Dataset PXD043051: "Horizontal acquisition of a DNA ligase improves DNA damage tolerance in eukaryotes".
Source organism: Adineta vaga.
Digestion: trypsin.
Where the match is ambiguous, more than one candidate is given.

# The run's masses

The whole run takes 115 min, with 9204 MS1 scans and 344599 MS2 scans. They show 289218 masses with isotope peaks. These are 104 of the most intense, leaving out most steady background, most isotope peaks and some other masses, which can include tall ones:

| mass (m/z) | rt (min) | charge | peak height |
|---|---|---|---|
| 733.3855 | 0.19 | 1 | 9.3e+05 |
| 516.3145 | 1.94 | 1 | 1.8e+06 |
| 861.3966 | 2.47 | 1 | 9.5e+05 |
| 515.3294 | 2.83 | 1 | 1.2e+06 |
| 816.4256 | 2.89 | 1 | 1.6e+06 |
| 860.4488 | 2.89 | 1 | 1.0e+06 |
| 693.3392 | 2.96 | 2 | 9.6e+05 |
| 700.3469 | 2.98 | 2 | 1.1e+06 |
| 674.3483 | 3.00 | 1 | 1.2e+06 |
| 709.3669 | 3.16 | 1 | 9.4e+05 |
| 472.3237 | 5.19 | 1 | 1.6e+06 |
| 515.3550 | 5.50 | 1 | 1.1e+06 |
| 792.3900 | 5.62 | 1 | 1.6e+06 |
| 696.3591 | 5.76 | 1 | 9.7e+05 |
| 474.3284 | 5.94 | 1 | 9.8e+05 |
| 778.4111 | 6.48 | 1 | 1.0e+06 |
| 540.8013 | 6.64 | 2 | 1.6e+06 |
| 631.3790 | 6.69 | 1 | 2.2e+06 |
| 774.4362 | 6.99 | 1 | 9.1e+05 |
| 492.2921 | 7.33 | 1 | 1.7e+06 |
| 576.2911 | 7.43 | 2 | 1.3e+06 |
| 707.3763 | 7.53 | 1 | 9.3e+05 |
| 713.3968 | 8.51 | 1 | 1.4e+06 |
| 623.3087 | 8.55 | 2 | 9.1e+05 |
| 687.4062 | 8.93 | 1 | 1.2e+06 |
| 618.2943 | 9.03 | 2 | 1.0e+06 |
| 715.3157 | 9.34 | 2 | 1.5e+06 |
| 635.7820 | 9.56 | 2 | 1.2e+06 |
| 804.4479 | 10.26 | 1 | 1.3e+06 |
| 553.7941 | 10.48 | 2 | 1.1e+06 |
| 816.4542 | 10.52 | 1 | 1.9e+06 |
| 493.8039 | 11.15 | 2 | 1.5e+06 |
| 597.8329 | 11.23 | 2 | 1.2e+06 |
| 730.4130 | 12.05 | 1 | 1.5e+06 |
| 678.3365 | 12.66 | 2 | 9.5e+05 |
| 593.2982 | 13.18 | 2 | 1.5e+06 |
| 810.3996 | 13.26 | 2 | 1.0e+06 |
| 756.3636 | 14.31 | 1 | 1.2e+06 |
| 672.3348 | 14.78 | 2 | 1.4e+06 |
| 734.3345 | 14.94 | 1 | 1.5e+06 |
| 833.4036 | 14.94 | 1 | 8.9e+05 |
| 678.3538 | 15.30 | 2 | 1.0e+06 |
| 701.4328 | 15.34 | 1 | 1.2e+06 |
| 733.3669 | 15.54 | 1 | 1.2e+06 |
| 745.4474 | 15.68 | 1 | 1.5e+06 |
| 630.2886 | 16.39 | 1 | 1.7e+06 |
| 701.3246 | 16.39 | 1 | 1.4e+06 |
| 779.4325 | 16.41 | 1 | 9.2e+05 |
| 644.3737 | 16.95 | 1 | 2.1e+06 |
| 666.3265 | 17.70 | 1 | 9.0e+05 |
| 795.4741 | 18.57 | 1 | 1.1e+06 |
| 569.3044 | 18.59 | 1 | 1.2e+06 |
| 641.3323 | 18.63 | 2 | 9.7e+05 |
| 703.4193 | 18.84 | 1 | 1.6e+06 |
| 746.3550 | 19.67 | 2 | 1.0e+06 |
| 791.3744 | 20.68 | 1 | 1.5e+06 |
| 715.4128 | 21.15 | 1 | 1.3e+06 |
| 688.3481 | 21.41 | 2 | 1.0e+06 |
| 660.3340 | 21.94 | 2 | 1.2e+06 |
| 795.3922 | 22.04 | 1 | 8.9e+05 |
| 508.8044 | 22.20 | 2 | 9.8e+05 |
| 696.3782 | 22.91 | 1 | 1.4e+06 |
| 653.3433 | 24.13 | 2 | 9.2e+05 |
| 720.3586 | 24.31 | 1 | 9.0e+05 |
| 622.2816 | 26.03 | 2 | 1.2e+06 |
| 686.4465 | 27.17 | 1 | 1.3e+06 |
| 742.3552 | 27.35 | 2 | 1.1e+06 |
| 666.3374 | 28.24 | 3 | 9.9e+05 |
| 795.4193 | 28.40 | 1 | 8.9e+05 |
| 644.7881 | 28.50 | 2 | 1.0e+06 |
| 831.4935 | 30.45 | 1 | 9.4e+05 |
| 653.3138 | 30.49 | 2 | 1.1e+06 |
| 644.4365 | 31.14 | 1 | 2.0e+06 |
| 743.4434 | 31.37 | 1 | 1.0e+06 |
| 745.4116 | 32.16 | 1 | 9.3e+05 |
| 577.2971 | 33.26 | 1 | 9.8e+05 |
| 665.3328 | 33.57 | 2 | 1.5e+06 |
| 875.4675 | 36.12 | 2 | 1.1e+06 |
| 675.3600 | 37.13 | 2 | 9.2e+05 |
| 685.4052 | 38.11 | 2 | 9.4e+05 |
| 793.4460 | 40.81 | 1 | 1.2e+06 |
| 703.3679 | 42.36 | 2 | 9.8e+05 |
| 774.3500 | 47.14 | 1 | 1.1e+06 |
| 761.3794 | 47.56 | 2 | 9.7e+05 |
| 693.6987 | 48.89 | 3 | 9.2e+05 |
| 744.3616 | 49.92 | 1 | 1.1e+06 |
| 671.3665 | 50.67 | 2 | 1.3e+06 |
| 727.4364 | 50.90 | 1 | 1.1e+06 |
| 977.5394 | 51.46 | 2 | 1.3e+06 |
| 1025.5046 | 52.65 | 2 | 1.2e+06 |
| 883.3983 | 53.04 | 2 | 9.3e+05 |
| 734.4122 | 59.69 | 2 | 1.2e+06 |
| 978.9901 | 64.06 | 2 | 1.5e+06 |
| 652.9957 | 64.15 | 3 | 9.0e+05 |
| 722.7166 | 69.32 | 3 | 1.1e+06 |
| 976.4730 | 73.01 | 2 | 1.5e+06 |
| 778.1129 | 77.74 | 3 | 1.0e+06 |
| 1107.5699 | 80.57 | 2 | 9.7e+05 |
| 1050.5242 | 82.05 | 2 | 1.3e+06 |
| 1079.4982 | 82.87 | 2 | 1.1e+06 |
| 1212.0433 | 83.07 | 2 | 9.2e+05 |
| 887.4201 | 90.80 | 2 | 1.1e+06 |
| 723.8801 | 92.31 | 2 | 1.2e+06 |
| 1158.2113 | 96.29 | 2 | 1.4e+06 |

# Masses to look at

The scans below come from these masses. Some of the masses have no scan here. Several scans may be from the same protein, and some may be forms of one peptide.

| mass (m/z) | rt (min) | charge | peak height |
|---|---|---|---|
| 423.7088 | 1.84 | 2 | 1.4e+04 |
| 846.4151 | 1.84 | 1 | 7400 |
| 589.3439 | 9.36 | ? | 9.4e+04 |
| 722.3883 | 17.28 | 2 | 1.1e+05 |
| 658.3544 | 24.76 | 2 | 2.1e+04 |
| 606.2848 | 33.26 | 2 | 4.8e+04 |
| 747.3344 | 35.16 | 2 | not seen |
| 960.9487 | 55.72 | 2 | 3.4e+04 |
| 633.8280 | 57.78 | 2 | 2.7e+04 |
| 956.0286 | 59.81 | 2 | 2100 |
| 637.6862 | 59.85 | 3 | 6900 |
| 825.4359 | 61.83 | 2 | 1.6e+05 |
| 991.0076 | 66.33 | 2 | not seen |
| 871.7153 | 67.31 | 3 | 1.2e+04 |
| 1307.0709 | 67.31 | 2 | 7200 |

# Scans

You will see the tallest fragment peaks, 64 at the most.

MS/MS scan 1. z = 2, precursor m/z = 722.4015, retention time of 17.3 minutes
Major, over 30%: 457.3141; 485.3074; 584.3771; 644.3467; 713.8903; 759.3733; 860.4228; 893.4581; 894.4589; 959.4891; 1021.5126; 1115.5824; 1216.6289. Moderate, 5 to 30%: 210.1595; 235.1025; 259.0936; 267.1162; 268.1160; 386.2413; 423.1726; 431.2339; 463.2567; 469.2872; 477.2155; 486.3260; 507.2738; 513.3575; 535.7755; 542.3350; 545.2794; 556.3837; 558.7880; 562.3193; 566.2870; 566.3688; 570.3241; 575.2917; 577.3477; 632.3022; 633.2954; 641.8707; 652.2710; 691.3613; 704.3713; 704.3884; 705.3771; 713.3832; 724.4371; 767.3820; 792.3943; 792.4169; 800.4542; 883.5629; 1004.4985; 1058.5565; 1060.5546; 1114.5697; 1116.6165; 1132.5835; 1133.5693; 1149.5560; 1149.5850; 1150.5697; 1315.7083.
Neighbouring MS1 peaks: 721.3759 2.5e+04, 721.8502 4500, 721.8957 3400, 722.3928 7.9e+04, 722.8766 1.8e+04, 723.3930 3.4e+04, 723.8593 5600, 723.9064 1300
Candidate: KVTGVVTDVNGQAR
P(correct): 0.99
From: PH domain-containing protein (OXD698_LOCUS3608, A0A818JSM6, Adineta steineri)
Peaks accounted for:
210.1595	b2-18
386.2413	b4
431.2339	y4
457.3141	a5
485.3074	b5
545.2794	y5
556.3837	a6
566.3688	b6-18
584.3771	b6
644.3467	y6
713.8903	prec-17^2
759.3733	y7
800.4542	b8
860.4228	y8
959.4891	y9
1058.5565	y10
1115.5824	y11
1216.6289	y12
1315.7083	y13

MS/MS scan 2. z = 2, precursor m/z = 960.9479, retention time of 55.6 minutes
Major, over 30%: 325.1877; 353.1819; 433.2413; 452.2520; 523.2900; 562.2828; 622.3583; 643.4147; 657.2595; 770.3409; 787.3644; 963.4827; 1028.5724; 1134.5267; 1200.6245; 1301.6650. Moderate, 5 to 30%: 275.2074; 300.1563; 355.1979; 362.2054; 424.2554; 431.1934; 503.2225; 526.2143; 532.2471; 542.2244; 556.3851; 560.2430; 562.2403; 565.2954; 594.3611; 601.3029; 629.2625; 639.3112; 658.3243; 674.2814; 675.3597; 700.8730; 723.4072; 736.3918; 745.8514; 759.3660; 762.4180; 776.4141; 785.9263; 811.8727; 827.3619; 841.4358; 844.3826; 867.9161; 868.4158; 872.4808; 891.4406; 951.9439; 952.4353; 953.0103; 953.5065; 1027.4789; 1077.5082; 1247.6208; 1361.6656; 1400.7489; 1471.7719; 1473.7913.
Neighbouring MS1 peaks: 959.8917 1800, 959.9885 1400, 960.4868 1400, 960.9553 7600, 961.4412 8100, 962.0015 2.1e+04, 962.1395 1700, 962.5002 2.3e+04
Candidate: GELMENLGDADTVE(me)AQSK
P(correct): 0.25
Not ruled out: GELMENLGDAD(me)TVEAQSK 0.10
These differ only in where the modification sits.
From: RNB domain-containing protein (EDS130_LOCUS2995, A0A813QBM3, Adineta ricciae), if the peptide is right
Peaks accounted for (top candidate):
300.1563	b3
362.2054	y3
431.1934	b4
433.2413	y4
532.2471	a5
542.2244	b5-18
560.2430	b5
657.2595	b6-17
674.2814	b6
675.3597	y6
745.8514	y14^2
759.3660	a7
770.3409	b7-17
776.4141	y7
787.3644	b7
827.3619	b8-17
844.3826	b8
867.9161	y16^2
891.4406	y8
951.9439	prec-18^2
952.4353	prec-17^2
1077.5082	y10
1134.5267	y11
1247.6208	y12
1361.6656	y13

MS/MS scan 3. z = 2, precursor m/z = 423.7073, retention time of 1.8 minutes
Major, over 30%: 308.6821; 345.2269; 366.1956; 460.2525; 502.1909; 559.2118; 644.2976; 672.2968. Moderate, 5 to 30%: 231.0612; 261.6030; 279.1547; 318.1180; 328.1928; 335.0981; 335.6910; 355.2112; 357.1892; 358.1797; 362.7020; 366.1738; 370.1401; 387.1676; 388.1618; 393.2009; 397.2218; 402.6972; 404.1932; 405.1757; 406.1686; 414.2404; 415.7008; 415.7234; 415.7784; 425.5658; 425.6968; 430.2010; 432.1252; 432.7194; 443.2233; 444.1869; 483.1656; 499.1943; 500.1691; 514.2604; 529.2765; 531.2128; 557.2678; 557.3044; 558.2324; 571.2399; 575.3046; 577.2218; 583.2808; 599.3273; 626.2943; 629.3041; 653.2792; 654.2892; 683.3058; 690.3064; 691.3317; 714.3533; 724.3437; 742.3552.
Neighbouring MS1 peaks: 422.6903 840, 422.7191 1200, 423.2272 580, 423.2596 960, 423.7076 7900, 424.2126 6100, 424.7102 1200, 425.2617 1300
Candidate: DDRDGIR
P(correct): 0.90
From: Peptidase metallopeptidase domain-containing protein (EDS130_LOCUS8327, A0A813XY91, Adineta ricciae)
Peaks accounted for:
231.0612	b2
308.6821	y5^2
328.1928	y3-17
345.2269	y3
357.1892	y6-18^2
366.1956	y6^2
370.1401	b3-17
387.1676	b3
443.2233	y4-17
444.1869	int. DRDG
460.2525	y4
502.1909	b4
559.2118	b5
599.3273	y5-17
644.2976	a6
654.2892	b6-18
672.2968	b6
714.3533	y6-17

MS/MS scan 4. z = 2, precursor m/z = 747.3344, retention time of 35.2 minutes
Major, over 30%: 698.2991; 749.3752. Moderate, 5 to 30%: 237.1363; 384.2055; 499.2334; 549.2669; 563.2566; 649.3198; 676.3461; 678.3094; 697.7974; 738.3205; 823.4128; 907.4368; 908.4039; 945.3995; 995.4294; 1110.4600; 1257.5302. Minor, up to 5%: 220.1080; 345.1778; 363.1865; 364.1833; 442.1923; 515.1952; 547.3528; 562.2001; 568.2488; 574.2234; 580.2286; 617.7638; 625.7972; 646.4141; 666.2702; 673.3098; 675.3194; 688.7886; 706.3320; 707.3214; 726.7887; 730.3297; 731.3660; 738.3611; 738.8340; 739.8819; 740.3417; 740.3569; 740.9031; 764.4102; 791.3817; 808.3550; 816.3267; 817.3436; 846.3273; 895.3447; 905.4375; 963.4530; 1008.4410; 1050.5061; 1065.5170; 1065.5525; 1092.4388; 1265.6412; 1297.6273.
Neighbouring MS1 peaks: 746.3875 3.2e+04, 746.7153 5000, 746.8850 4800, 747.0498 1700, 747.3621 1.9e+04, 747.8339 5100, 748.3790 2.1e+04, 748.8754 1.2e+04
Candidate: VHFDSTEEWTDK
P(correct): 0.99
From: Peptidase metallopeptidase domain-containing protein (EDS130_LOCUS8327, A0A813XY91, Adineta ricciae)
Peaks accounted for:
237.1363	b2
345.1778	y3-18
363.1865	y3
384.2055	b3
499.2334	b4
549.2669	y4
568.2488	b5-18
678.3094	y5
688.7886	y11-18^2
697.7974	y11^2
698.2991	y11^2 13C
738.3205	prec-18^2
908.4039	y7
945.3995	b8
995.4294	y8
1092.4388	y9-18
1110.4600	y9
1257.5302	y10

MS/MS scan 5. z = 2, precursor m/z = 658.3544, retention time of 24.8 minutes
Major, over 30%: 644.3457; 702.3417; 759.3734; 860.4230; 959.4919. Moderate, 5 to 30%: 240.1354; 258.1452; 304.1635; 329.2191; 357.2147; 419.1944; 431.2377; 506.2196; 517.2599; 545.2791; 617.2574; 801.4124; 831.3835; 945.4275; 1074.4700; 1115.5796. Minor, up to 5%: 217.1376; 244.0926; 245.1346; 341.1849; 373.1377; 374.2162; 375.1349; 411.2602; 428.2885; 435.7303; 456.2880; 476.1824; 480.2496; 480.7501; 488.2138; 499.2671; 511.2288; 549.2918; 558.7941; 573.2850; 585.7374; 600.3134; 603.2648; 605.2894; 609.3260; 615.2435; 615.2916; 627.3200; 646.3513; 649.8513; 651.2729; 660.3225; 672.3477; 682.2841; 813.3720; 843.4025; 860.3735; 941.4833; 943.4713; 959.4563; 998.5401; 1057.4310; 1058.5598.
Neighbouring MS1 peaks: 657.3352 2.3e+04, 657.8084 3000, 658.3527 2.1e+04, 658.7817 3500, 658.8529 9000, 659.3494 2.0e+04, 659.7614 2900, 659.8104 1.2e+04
Compared with scan 1, the neutral mass is about 128.09 Da lighter. The peaks in common include scan 1's y4, y5, y6, y7, y8, y9, y10 and y11. Shifted by that mass: scan 1's b4 to 258.1452 (b3 here), b5 to 357.2147 (b4 here), b6 to 456.2880 (b5 here), b8 to 672.3477 (b7 here).
Candidate: VTGVVTDVNGQAR
P(correct): 0.99
From: PH domain-containing protein (OXD698_LOCUS3608, A0A818JSM6, Adineta steineri)
Peaks accounted for:
240.1354	b3-18
258.1452	b3
329.2191	a4
357.2147	b4
374.2162	y3
428.2885	a5
431.2377	y4
456.2880	b5
480.2496	y9^2
545.2791	y5
549.2918	y11-18^2
600.3134	y12-17^2
627.3200	y6-17
644.3457	y6
672.3477	b7
759.3734	y7
843.4025	y8-17
860.4230	y8
941.4833	y9-18
959.4919	y9
1058.5598	y10
1115.5796	y11

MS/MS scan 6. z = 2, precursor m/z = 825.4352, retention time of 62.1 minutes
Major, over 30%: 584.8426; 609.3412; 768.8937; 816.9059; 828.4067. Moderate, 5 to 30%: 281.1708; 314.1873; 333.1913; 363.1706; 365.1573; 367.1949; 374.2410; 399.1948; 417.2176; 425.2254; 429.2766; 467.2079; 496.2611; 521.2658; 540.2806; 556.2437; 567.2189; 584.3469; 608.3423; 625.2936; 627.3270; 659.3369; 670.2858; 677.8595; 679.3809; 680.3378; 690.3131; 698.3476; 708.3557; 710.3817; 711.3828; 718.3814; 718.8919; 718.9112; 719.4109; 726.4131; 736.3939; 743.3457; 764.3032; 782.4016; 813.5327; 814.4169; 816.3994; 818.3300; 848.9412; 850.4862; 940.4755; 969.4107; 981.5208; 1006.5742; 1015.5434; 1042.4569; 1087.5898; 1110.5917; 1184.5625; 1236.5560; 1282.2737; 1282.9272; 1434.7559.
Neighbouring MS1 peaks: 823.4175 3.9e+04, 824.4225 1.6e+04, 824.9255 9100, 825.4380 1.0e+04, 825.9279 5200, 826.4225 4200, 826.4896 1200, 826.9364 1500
Candidate: LSPNQSAELTIYWK
P(correct): 0.99
From: RNB domain-containing protein (EDS130_LOCUS2995, A0A813QBM3, Adineta ricciae)
Peaks accounted for:
333.1913	y2
496.2611	y3
540.2806	b5
609.3412	y4
680.3378	b7-18
698.3476	b7
710.3817	y5
768.8937	y13^2
816.9059	prec-17^2
940.4755	b9
1110.5917	y9

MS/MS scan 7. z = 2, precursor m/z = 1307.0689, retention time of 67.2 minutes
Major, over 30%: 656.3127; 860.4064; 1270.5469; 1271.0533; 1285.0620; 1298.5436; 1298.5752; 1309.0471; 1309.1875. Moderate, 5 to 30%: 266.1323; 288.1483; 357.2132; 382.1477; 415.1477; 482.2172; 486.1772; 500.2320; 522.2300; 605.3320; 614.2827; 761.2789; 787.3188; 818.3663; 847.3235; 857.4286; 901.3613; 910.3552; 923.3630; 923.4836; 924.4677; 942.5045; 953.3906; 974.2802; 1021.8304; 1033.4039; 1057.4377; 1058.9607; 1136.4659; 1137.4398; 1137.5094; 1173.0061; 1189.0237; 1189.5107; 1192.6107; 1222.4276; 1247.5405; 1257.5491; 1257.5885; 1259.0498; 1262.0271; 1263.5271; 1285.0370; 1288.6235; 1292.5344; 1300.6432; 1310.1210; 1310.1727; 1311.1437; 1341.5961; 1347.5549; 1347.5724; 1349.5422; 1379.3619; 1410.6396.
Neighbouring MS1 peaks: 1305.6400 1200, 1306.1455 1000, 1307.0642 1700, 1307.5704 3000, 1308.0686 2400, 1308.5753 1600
Candidate: VHFDSTEEWTDKYDGFGYNFR
P(correct): 0.90
From: Peptidase metallopeptidase domain-containing protein (EDS130_LOCUS8327, A0A813XY91, Adineta ricciae)
Peaks accounted for:
656.3127	y5
860.4064	y7
1189.0237	y19^2
1257.5491	y20^2
1298.5436	prec-17^2
1347.5549	b11

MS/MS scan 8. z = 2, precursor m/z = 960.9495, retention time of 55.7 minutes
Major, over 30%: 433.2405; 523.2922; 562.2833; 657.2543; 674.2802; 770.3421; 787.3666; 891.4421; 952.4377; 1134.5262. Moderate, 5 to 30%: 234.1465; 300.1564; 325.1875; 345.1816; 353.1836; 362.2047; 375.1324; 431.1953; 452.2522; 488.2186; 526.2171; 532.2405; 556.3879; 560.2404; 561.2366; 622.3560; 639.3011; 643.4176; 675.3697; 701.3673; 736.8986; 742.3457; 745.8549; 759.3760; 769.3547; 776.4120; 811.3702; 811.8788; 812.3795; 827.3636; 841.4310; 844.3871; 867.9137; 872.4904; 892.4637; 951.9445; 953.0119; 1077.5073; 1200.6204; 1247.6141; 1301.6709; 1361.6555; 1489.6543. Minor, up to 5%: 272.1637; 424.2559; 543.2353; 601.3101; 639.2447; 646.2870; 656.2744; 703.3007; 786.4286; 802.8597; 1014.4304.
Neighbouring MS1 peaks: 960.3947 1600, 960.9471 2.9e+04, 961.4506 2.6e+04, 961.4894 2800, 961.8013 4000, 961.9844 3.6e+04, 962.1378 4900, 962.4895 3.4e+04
Candidate: GELMENLGDADTVE(me)AQSK
P(correct): 0.35
From: RNB domain-containing protein (EDS130_LOCUS2995, A0A813QBM3, Adineta ricciae), if the peptide is right
Peaks accounted for:
234.1465	y2
272.1637	a3
300.1564	b3
345.1816	y3-17
362.2047	y3
375.1324	int. MEN
431.1953	b4
433.2405	y4
488.2186	int. LMEN
532.2405	a5
560.2404	b5
646.2870	a6
656.2744	b6-18
657.2543	b6-17
674.2802	b6
675.3697	y6
745.8549	y14^2
759.3760	a7
769.3547	b7-18
770.3421	b7-17
776.4120	y7
787.3666	b7
802.8597	y15-17^2
811.3702	y15^2
811.8788	y15^2 13C
812.3795	y15^2 13C2
827.3636	b8-17
844.3871	b8
867.9137	y16^2
891.4421	y8
951.9445	prec-18^2
952.4377	prec-17^2
1077.5073	y10
1134.5262	y11
1247.6141	y12
1361.6555	y13

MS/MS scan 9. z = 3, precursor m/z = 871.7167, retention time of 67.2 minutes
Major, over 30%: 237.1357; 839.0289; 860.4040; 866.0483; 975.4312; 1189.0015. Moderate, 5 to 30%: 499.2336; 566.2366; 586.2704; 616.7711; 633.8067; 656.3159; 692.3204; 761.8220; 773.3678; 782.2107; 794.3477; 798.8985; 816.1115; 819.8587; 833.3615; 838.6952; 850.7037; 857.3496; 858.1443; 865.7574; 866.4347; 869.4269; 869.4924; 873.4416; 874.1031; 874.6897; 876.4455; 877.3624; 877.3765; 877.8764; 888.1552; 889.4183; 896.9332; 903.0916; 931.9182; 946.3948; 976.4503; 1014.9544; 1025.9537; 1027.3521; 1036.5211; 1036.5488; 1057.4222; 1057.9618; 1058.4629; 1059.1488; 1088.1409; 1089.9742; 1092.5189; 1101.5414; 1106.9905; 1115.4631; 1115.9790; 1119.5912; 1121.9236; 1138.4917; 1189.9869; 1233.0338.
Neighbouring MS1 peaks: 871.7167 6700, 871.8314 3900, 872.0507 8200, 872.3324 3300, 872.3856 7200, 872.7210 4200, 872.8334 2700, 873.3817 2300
Same neutral mass as scan 7, at another charge and at about the same time. The peaks in common include that scan's y5, y7 and y19^2.
Candidate: VHFDSTEEWTDKYDGFGYNFR
P(correct): 0.99
From: Peptidase metallopeptidase domain-containing protein (EDS130_LOCUS8327, A0A813XY91, Adineta ricciae)
Peaks accounted for:
237.1357	b2
499.2336	b4
566.2366	b9^2
586.2704	b5
616.7711	b10^2
633.8067	y10^2
656.3159	y5
819.8587	b13^2
838.6952	y20^3
839.0289	y20^3 13C
860.4040	y7
866.0483	prec-17^3
877.3765	b14^2
975.4312	y8
1057.9618	y17^2
1058.4629	y17^2 13C
1115.4631	y18^2
1138.4917	y9
1189.0015	y19^2

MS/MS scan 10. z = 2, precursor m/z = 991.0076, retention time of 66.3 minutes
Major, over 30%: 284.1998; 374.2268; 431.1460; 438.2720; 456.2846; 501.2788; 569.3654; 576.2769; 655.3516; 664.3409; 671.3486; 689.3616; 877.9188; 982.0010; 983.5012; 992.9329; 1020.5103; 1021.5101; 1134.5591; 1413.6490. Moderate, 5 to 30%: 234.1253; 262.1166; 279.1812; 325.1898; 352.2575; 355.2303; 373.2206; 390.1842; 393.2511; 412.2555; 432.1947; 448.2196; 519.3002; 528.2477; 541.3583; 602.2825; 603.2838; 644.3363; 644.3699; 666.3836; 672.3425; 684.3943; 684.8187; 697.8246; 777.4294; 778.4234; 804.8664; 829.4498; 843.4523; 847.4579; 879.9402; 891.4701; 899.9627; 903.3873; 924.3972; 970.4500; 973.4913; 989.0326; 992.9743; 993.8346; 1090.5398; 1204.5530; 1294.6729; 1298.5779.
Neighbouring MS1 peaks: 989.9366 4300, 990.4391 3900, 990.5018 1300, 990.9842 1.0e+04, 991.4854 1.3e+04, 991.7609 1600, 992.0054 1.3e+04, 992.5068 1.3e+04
Candidate: LLGATLDYNENLYQTPR
P(correct): 0.99
From: RNB domain-containing protein (EDS130_LOCUS2995, A0A813QBM3, Adineta ricciae)
Peaks accounted for:
284.1998	b3
355.2303	b4
373.2206	y3
438.2720	b5-18
456.2846	b5
501.2788	y4
569.3654	b6
664.3409	y5
666.3836	b7-18
684.3943	b7
697.8246	y11-18^2
777.4294	y6
829.4498	b8-18
847.4579	b8
877.9188	y15^2
891.4701	y7
982.0010	prec-18^2
1020.5103	y8
1021.5101	y8 13C
1090.5398	b10
1134.5591	y9

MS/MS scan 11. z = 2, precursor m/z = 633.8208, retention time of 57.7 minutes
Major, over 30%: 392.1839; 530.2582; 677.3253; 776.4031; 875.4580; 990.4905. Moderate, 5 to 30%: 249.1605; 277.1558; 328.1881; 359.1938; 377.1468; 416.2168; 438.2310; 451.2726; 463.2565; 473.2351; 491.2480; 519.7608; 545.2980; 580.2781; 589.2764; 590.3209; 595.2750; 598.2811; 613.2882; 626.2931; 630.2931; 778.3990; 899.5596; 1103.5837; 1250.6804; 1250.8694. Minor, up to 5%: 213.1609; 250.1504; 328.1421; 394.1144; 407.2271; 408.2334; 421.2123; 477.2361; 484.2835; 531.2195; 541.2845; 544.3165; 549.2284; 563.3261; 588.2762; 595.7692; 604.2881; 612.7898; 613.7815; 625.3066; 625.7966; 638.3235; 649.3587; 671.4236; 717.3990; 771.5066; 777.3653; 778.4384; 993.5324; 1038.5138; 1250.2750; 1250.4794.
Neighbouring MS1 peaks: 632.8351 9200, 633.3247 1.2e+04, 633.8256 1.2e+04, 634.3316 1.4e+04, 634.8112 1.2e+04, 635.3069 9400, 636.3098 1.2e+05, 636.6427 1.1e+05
Candidate: YLDVVFGGGPDK
P(correct): 0.99
From: Peptidase metallopeptidase domain-containing protein (EDS130_LOCUS8327, A0A813XY91, Adineta ricciae)
Peaks accounted for:
249.1605	a2
277.1558	b2
328.1881	int. LDV
359.1938	y3
392.1839	b3
416.2168	y4
438.2310	y9^2
463.2565	a4
473.2351	y5
491.2480	b4
530.2582	y6
590.3209	b5
625.3066	prec-17^2
677.3253	y7
776.4031	y8
875.4580	y9
990.4905	y10
1103.5837	y11

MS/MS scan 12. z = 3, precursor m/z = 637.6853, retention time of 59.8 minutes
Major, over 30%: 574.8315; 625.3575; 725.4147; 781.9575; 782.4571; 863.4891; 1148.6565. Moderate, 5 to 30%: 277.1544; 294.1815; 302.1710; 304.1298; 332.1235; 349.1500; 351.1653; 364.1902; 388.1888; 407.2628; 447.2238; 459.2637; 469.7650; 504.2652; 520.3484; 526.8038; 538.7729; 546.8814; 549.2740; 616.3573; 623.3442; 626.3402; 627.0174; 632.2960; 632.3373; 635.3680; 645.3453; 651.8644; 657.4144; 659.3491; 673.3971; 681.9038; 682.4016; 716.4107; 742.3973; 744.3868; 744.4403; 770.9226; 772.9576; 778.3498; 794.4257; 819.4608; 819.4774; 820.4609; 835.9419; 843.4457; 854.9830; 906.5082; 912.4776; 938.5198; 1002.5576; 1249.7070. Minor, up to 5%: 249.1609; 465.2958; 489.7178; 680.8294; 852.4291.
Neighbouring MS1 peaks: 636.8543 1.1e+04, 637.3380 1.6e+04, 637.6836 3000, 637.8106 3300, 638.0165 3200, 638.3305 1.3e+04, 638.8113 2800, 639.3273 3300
Candidate: GQYLSITPLGHSHLIFK
P(correct): 0.99
From: PH domain-containing protein (OXD698_LOCUS3608, A0A818JSM6, Adineta steineri)
Peaks accounted for:
277.1544	y2-17
294.1815	y2
302.1710	int. SIT
332.1235	b3-17
349.1500	b3
407.2628	y3
469.7650	y8^2
520.3484	y4
549.2740	b5
574.8315	y10^2
616.3573	y11-18^2
625.3575	y11^2
657.4144	y5
681.9038	y12^2
682.4016	y12^2 13C
716.4107	y13-18^2
725.4147	y13^2
744.3868	b14-17^2
744.4403	y6
772.9576	y14-18^2
781.9575	y14^2
782.4571	y14^2 13C
854.9830	y15-17^2
863.4891	y15^2
938.5198	y8
1148.6565	y10
1249.7070	y11

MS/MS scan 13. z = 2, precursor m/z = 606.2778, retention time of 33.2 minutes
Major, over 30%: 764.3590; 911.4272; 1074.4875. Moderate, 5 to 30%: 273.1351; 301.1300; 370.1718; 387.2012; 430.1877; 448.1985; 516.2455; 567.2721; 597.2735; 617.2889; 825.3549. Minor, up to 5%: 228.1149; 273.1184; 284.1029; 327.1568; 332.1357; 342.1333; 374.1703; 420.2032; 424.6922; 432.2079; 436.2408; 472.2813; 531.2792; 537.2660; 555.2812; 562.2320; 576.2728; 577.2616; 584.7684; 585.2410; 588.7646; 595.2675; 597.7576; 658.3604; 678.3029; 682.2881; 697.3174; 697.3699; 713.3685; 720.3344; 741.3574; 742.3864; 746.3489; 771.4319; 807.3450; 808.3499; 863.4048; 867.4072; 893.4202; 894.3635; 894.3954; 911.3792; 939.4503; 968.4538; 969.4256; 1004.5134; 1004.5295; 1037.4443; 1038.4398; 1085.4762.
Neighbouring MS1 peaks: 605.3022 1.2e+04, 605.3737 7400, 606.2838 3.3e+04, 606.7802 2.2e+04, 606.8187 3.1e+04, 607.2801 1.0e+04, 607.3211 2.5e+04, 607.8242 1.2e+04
Candidate: HYFFTEPDR
P(correct): 0.99
From: Peptidase metallopeptidase domain-containing protein (EDS130_LOCUS8327, A0A813XY91, Adineta ricciae)
Peaks accounted for:
273.1184	y2-17
273.1351	a2
301.1300	b2
370.1718	y3-17
374.1703	y6-17^2
387.2012	y3
420.2032	a3
430.1877	b3-18
448.1985	b3
516.2455	y4
567.2721	a4
577.2616	b4-18
595.2675	b4
597.2735	prec-18^2
617.2889	y5
678.3029	b5-18
746.3489	y6-18
764.3590	y6
807.3450	b6-18
825.3549	b6
893.4202	y7-18
894.3954	y7-17
911.4272	y7
1037.4443	b8
1038.4398	b8 13C
1074.4875	y8

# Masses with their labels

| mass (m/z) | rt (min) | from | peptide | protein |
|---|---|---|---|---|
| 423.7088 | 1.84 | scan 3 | DDRDGIR | Peptidase metallopeptidase domain-containing protein (A0A813XY91) |
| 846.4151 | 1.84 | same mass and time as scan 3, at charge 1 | DDRDGIR | Peptidase metallopeptidase domain-containing protein (A0A813XY91) |
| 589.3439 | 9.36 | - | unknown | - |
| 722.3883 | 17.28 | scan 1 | KVTGVVTDVNGQAR | PH domain-containing protein (A0A818JSM6) |
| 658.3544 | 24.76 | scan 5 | VTGVVTDVNGQAR | PH domain-containing protein (A0A818JSM6) |
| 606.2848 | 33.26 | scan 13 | HYFFTEPDR | Peptidase metallopeptidase domain-containing protein (A0A813XY91) |
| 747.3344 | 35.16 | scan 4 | VHFDSTEEWTDK | Peptidase metallopeptidase domain-containing protein (A0A813XY91) |
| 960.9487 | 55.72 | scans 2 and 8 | GELMENLGDADTVE(me)AQSK (only a guess) | RNB domain-containing protein (A0A813QBM3), if the peptide is right |
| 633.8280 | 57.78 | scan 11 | YLDVVFGGGPDK | Peptidase metallopeptidase domain-containing protein (A0A813XY91) |
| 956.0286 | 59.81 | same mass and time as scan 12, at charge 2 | GQYLSITPLGHSHLIFK | PH domain-containing protein (A0A818JSM6) |
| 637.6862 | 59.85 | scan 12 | GQYLSITPLGHSHLIFK | PH domain-containing protein (A0A818JSM6) |
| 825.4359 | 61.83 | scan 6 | LSPNQSAELTIYWK | RNB domain-containing protein (A0A813QBM3) |
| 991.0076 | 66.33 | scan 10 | LLGATLDYNENLYQTPR | RNB domain-containing protein (A0A813QBM3) |
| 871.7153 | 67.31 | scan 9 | VHFDSTEEWTDKYDGFGYNFR | Peptidase metallopeptidase domain-containing protein (A0A813XY91) |
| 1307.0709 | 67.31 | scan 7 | VHFDSTEEWTDKYDGFGYNFR | Peptidase metallopeptidase domain-containing protein (A0A813XY91) |

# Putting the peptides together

- Scans 1, 5 and 12: 3 peptides of PH domain-containing protein (OXD698_LOCUS3608, A0A818JSM6, Adineta steineri). These scans cover residues 698-714 and 773-786 of its 1647 residues.
- Scans 3, 4, 7, 9, 11 and 13: 5 peptides of Peptidase metallopeptidase domain-containing protein (EDS130_LOCUS8327, A0A813XY91, Adineta ricciae). These scans cover residues 506-526, 565-571, 634-645 and 787-795 of its 841 residues.
- Scans 6 and 10: 2 peptides of RNB domain-containing protein (EDS130_LOCUS2995, A0A813QBM3, Adineta ricciae). These scans cover residues 720-736 and 818-831 of its 908 residues. Scans 2 and 8 may belong here too.